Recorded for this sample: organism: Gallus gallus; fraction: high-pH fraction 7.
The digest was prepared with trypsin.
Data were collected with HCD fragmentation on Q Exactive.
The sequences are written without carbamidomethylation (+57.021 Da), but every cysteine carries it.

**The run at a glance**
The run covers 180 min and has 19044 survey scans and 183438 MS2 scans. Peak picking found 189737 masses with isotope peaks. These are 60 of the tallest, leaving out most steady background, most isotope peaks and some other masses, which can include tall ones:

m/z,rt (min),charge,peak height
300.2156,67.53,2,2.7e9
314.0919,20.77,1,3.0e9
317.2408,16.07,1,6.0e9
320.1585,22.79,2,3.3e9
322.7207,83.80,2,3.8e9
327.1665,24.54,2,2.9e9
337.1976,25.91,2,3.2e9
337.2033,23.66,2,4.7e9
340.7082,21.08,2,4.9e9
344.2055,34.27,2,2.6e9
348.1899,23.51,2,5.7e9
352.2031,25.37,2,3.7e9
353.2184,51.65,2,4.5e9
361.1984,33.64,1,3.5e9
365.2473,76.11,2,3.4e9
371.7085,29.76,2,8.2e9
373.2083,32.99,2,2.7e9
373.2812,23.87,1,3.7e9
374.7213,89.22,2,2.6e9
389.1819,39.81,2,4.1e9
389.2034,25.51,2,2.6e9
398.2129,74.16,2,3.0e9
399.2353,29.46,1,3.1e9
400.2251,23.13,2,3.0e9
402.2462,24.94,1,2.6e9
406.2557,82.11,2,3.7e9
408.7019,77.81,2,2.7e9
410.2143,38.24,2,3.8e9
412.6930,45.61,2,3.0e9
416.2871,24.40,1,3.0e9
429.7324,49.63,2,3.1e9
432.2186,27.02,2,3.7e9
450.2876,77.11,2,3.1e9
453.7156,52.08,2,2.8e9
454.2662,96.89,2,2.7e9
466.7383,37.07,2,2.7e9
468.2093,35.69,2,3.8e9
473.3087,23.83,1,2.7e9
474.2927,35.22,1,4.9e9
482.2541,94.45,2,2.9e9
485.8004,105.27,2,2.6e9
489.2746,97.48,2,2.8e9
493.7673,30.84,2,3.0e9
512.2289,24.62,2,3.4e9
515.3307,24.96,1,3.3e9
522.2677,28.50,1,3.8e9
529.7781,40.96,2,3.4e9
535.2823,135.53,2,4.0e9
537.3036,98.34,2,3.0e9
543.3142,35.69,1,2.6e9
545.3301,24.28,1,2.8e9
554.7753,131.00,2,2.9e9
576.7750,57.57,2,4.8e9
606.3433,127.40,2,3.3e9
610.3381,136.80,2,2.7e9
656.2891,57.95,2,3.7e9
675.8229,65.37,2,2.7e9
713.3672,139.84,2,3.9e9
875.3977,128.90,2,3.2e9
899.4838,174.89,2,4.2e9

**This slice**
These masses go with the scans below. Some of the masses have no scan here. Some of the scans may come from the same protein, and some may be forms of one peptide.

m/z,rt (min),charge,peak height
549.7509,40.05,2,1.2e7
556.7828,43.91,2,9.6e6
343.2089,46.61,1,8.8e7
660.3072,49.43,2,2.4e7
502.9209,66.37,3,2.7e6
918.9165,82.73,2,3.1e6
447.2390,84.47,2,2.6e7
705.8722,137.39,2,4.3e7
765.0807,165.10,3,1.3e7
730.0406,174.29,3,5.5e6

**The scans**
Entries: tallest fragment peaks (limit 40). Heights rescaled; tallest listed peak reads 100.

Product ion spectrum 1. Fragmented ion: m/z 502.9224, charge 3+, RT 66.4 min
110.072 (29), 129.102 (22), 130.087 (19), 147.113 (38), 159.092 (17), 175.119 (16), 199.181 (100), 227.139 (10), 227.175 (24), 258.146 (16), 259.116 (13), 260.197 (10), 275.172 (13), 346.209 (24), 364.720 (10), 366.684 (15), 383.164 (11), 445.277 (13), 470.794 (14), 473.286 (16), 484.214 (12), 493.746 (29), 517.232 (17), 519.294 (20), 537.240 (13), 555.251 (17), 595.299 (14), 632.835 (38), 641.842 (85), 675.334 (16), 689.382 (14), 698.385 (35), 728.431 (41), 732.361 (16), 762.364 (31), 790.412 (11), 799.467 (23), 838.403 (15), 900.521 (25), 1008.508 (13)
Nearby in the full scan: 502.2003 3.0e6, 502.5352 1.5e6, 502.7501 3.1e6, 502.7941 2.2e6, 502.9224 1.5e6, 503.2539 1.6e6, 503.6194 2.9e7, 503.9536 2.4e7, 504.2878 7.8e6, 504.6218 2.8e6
Candidate sequences:
- HHQNLSWQEISK (outside chance, 35%)
- something unlisted (favoured, 65%)
From: 2-methoxy-6-polyprenyl-1,4-benzoquinol methylase, mitochondrial (COQ5, Q5ZLL5), if the peptide is right
Annotated peaks: 110.072 = imm. H | 129.102 = y1-H2O | 130.087 = y1-NH3 | 147.113 = y1 | 159.092 = imm. W | 259.116 = b4++ | 517.232 = b4 | 790.412 = y6

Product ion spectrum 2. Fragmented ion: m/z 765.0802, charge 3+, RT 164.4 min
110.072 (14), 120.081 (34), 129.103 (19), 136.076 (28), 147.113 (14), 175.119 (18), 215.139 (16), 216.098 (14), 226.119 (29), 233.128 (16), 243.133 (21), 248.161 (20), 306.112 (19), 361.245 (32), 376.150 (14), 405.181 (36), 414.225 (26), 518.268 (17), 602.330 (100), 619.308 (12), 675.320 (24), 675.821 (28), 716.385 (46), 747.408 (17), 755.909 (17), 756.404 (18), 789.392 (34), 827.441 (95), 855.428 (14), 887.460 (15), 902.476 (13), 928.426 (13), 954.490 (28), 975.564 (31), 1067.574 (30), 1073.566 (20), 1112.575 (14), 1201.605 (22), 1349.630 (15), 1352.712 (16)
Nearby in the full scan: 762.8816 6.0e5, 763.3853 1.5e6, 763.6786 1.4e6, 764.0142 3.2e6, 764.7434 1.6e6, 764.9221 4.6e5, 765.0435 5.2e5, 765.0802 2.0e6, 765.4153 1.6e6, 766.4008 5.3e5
Candidate sequences:
- KDPAGLSGEVLIDGIPQPPNFK as its M+1 isotope (probable, 90%)
From: ATP binding cassette subfamily G member 2 (ABCG2, A0A8V0ZF15)
Annotated peaks: 120.081 = imm. F | 129.103 = y1-H2O | 147.113 = y1 | 226.119 = b2-H2O | 414.225 = y7++ | 602.330 = y5 | 827.441 = y7 | 855.428 = b9 | 954.490 = b10 | 1067.574 = b11 | 1073.566 = b21++ | 1112.575 = y10 | 1352.712 = b14

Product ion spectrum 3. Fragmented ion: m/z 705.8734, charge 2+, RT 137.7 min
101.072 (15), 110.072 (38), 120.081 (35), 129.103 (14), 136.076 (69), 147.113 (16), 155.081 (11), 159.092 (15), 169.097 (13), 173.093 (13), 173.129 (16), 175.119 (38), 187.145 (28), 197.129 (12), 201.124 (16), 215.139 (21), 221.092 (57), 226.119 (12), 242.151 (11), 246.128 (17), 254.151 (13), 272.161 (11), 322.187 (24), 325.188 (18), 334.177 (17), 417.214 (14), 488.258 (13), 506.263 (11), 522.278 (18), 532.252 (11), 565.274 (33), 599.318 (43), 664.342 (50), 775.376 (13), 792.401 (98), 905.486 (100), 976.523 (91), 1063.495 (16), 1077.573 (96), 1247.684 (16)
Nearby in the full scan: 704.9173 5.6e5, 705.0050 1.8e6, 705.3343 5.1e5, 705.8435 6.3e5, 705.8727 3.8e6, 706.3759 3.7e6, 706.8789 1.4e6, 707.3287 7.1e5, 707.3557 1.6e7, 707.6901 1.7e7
Candidate sequences:
- YGLTALQVNEFR (secure, 99%)
From: ATP binding cassette subfamily G member 2 (ABCG2, A0A8V0ZF15)
Annotated peaks: 101.072 = imm. Q | 120.081 = imm. F | 136.076 = imm. Y | 155.081 = internal TA-H2O | 173.093 = internal TA | 175.119 = y1 | 187.145 = internal LT-CO | 197.129 = internal LT-H2O | 215.139 = internal LT | 221.092 = b2 | 242.151 = internal LQ | 254.151 = internal GLT-H2O | 272.161 = internal GLT | 322.187 = y2 | 334.177 = b3 | 417.214 = b4-H2O | 506.263 = b5 | 565.274 = y4 | 664.342 = y5 | 775.376 = y6-NH3 | 792.401 = y6 | 905.486 = y7 | 976.523 = y8 | 1077.573 = y9 | 1247.684 = y11

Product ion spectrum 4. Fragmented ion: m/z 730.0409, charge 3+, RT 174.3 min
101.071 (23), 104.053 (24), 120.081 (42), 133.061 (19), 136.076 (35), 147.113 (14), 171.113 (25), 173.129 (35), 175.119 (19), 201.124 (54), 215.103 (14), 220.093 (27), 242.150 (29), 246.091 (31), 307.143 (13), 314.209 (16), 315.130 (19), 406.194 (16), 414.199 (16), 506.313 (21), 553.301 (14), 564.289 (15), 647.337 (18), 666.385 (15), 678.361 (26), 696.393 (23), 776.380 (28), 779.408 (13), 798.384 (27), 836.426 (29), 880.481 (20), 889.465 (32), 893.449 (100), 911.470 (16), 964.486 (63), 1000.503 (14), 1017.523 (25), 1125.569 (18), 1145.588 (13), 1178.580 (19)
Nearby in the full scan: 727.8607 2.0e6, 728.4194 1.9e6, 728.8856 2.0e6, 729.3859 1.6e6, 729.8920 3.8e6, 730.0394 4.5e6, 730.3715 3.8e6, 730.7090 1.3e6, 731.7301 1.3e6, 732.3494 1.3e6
Candidate sequences:
- MNPSPGTLLVDVAGGTGDIAFR (secure, 99%)
From: 2-methoxy-6-polyprenyl-1,4-benzoquinol methylase, mitochondrial (COQ5, Q5ZLL5)
Annotated peaks: 104.053 = imm. M | 120.081 = imm. F | 171.113 = internal VA | 175.119 = y1 | 215.103 = internal VD | 246.091 = b2 | 506.313 = y4 | 553.301 = internal PSPGTL | 678.361 = y6 | 779.408 = y7 | 798.384 = b8 | 836.426 = y8 | 893.449 = y9 | 911.470 = b9 | 964.486 = y10 | 1125.569 = b11 | 1178.580 = y12
Likely co-fragmented peptide: SLLQQLEAAVDSGK (2+, m/z 729.89): 147.113 = y1 | 201.124 = b2 | 314.209 = b3 | 406.194 = y4 | 647.337 = y7 | 776.380 = y8 | 889.465 = y9 | 1017.523 = y10 | 1145.588 = y11

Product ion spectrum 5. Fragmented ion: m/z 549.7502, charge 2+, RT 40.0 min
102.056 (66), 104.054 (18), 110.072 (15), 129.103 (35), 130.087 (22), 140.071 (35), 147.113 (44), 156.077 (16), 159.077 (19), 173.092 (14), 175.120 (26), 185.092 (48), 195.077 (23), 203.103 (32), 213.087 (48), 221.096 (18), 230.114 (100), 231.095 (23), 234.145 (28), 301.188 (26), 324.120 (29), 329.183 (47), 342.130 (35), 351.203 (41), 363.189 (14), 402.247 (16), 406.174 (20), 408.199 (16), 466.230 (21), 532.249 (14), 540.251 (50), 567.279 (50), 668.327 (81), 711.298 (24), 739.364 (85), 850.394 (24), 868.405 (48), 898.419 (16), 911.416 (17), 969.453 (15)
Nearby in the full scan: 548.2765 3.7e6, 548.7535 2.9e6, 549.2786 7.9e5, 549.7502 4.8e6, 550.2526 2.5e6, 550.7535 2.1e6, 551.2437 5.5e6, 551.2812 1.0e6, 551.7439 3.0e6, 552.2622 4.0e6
Candidate sequences:
- ETEATTDGFK (secure, 99%)
From: [histone H3]-trimethyl-L-lysine(9) demethylase (KDM4C, A0A8V0YA59)
Annotated peaks: 102.056 = a1 | 129.103 = y1-H2O | 130.087 = y1-NH3 | 147.113 = y1 | 173.092 = internal AT | 203.103 = a2 | 213.087 = b2-H2O | 231.095 = b2 | 342.130 = b3-H2O | 351.203 = y3 | 466.230 = y4 | 567.279 = y5 | 668.327 = y6 | 739.364 = y7 | 850.394 = y8-H2O | 868.405 = y8 | 969.453 = y9

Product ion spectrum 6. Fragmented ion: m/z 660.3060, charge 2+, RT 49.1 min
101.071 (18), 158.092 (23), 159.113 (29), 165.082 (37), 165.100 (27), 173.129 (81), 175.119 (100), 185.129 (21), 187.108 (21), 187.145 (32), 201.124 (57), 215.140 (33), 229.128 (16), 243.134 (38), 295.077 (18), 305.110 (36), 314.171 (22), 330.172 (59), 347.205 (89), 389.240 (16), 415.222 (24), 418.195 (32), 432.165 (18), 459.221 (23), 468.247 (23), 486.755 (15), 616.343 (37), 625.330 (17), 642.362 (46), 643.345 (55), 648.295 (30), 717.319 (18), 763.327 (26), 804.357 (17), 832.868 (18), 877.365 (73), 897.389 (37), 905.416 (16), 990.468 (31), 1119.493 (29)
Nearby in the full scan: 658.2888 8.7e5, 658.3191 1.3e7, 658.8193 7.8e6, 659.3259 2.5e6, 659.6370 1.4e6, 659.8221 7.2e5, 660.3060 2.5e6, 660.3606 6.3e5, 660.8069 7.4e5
Candidate sequences:
- TIEVDNTDAEGR (probable, 90%)
From: Cytosol aminopeptidase domain-containing protein (LOC123180561, A0A3B5ZQW3, Triticum aestivum)
Annotated peaks: 158.092 = y1-NH3 | 175.119 = y1 | 187.145 = a2 | 215.140 = b2 | 648.295 = y6 | 877.365 = y8

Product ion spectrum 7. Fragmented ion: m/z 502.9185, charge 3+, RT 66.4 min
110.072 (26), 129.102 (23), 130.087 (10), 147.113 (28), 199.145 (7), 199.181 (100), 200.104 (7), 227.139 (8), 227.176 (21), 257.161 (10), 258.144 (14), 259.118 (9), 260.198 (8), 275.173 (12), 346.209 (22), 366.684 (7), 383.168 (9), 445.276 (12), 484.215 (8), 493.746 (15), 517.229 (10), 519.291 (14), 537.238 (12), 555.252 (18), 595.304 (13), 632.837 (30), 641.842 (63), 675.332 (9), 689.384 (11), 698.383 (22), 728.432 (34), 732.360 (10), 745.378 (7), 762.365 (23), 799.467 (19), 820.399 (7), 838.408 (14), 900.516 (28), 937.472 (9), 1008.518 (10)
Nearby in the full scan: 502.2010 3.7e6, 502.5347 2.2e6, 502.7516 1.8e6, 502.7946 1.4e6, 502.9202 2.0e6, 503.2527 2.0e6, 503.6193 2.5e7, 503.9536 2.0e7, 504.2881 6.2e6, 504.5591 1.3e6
Candidate sequences:
- HHQNLSWQEISK (uncertain, 40%)
- GCCVGEQLKISQK (outside chance, 5%)
- something unlisted (uncertain, 55%)
From: 2-methoxy-6-polyprenyl-1,4-benzoquinol methylase, mitochondrial (COQ5, Q5ZLL5), if the peptide is right
Annotated peaks (best match): 110.072 = imm. H | 129.102 = y1-H2O | 130.087 = y1-NH3 | 147.113 = y1 | 259.118 = b4++ | 517.229 = b4

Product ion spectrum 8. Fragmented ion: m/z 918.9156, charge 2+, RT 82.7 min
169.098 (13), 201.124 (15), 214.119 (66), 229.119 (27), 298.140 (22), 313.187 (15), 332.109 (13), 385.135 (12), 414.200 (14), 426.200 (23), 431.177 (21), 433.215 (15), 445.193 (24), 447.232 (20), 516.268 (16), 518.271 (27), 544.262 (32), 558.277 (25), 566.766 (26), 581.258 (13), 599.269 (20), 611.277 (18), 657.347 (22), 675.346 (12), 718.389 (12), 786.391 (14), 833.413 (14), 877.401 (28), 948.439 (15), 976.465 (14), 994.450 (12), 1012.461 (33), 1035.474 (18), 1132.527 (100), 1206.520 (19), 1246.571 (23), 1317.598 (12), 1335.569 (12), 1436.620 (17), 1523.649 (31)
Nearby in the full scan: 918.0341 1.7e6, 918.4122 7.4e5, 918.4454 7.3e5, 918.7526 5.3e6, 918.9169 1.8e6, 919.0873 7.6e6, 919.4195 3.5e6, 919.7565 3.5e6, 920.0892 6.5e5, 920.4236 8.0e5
Candidate sequences:
- VNVSTEDDVSDLESGNR as its M+1 isotope (secure, 99%)
From: [histone H3]-trimethyl-L-lysine(9) demethylase (KDM4C, A0A8V0YA59)
Annotated peaks: 214.119 = b2 | 313.187 = b3 | 433.215 = y4 | 445.193 = internal SDLE | 675.346 = y6 | 877.401 = y8 | 976.465 = y9 | 1206.520 = y11 | 1335.569 = y12 | 1436.620 = y13 | 1523.649 = y14

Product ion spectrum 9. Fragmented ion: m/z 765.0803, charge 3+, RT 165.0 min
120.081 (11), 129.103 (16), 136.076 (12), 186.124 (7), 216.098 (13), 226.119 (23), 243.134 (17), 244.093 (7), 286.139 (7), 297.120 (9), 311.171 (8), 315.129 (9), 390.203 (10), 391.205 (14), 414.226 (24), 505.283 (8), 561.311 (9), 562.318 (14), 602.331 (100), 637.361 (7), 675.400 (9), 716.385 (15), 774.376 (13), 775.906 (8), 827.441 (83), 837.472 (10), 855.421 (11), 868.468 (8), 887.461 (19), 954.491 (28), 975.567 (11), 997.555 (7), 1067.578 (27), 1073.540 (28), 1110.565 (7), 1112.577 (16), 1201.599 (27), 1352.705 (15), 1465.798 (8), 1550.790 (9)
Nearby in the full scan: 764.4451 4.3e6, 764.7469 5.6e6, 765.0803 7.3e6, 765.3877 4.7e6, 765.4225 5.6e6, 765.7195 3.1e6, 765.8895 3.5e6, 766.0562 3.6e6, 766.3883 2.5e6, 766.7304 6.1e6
Candidate sequences:
- KDPAGLSGEVLIDGIPQPPNFK as its M+1 isotope (probable, 90%)
From: ATP binding cassette subfamily G member 2 (ABCG2, A0A8V0ZF15)
Annotated peaks: 120.081 = imm. F | 129.103 = y1-H2O | 226.119 = b2-H2O | 286.139 = internal GEV | 414.226 = y7++ | 505.283 = y4 | 602.331 = y5 | 827.441 = y7 | 855.421 = b9 | 954.491 = b10 | 997.555 = y9 | 1067.578 = b11 | 1112.577 = y10 | 1352.705 = b14 | 1465.798 = b15

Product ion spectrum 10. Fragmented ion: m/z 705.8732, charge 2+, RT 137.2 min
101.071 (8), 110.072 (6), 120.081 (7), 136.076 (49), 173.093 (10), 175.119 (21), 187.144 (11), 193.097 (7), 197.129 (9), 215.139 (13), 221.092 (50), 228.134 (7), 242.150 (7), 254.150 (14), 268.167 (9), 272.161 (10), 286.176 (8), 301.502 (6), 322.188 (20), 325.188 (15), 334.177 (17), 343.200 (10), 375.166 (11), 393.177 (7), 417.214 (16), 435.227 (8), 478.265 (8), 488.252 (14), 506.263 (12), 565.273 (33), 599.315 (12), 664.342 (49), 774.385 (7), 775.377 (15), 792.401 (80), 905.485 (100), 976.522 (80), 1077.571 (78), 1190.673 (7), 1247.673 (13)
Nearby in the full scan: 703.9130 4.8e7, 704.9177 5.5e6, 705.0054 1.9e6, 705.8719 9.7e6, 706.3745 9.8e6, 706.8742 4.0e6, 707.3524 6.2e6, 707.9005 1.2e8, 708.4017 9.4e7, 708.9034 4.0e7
The same precursor as scan 3. Shared peaks include scan 3's y2, y4, y5, y6, y7, y8, y9 and y11.
Candidate sequences:
- YGLTALQVNEFR (secure, 99%)
From: ATP binding cassette subfamily G member 2 (ABCG2, A0A8V0ZF15)
Annotated peaks: 101.071 = imm. Q | 120.081 = imm. F | 136.076 = imm. Y | 173.093 = internal TA | 175.119 = y1 | 187.144 = internal LT-CO | 193.097 = a2 | 197.129 = internal LT-H2O | 215.139 = internal LT | 221.092 = b2 | 228.134 = internal QV | 242.150 = internal LQ | 254.150 = internal GLT-H2O | 268.167 = internal LTA-H2O | 272.161 = internal GLT | 286.176 = internal LTA | 322.188 = y2 | 334.177 = b3 | 343.200 = internal GLTA | 417.214 = b4-H2O | 435.227 = b4 | 478.265 = a5 | 488.252 = b5-H2O | 506.263 = b5 | 565.273 = y4 | 664.342 = y5 | 774.385 = y6-H2O | 775.377 = y6-NH3 | 792.401 = y6 | 905.485 = y7 | 976.522 = y8 | 1077.571 = y9 | 1247.673 = y11

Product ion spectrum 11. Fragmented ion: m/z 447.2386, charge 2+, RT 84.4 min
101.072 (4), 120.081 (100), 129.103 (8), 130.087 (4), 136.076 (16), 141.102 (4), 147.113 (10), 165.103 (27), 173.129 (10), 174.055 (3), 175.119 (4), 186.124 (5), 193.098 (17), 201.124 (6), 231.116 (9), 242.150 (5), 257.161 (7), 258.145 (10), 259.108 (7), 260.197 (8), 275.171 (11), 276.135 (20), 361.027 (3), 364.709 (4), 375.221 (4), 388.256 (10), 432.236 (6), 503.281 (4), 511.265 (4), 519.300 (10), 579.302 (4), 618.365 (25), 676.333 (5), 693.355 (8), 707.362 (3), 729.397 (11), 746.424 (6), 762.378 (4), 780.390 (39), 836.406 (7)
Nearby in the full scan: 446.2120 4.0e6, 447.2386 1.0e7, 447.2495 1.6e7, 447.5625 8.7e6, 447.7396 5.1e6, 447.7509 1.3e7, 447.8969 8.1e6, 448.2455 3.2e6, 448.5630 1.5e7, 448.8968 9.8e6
Candidate sequences:
- ISW(+3.99)QDLK (probable, 90%)
From: RRM domain-containing protein (RCJMB04_9e4, Q5ZKT4)
Annotated peaks: 101.072 = imm. Q | 129.103 = y1-H2O | 130.087 = y1-NH3 | 147.113 = y1 | 173.129 = a2 | 201.124 = b2 | 260.197 = y2 | 375.221 = y3 | 503.281 = y4 | 676.333 = y5-NH3 | 693.355 = y5 | 762.378 = y6-H2O | 780.390 = y6

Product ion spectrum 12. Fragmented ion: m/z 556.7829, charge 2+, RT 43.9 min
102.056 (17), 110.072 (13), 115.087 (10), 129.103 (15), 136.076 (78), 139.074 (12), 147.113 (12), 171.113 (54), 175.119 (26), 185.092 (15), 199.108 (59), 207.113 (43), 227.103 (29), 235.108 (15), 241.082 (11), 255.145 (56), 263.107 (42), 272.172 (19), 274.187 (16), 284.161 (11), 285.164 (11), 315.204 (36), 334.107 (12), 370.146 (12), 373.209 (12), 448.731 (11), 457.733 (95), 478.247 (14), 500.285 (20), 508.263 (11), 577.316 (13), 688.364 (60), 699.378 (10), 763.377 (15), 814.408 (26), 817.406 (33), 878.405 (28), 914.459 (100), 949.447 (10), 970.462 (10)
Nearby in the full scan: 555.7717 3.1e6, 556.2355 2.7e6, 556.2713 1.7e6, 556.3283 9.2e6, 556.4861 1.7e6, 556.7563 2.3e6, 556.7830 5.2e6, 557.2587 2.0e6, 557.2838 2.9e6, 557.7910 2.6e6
Candidate sequences:
- PTPESTPEVR (secure, 99%)
From: [histone H3]-trimethyl-L-lysine(9) demethylase (KDM4C, A0A8V0YA59)
Annotated peaks: 102.056 = imm. E | 171.113 = a2 | 175.119 = y1 | 199.108 = b2 | 227.103 = internal PE | 274.187 = y2 | 448.731 = y8-H2O++ | 457.733 = y8++ | 500.285 = y4 | 688.364 = y6 | 817.406 = y7 | 914.459 = y8

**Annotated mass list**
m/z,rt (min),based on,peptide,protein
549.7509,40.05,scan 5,ETEATTDGFK,KDM4C
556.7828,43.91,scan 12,PTPESTPEVR,KDM4C
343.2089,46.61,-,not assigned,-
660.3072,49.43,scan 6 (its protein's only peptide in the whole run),TIEVDNTDAEGR,Cytosol aminopeptidase domain-containing protein (A0A3B5ZQW3) (rests on one peptide)
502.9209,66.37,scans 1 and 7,HHQNLSWQEISK (only a guess),"COQ5, if the peptide is right"
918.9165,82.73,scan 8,VNVSTEDDVSDLESGNR as its M+1 isotope,KDM4C
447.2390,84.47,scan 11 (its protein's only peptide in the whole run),ISW(+3.99)QDLK,RRM domain-containing protein (Q5ZKT4) (rests on one peptide)
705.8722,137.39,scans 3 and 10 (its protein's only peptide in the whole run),YGLTALQVNEFR,ABCG2 (rests on one peptide)
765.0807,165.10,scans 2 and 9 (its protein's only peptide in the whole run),KDPAGLSGEVLIDGIPQPPNFK as its M+1 isotope,ABCG2 (rests on one peptide)
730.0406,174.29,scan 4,MNPSPGTLLVDVAGGTGDIAFR,COQ5

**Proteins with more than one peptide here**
- Scans 2, 3, 9 and 10: 2 peptides of ATP binding cassette subfamily G member 2 (ABCG2, A0A8V0ZF15). These scans cover residues 149-170 and 638-649 of its 726 residues.
- Scans 5, 8 and 12: 3 peptides of [histone H3]-trimethyl-L-lysine(9) demethylase (KDM4C, A0A8V0YA59). These scans cover residues 348-357, 402-411 and 533-549 of its 1069 residues.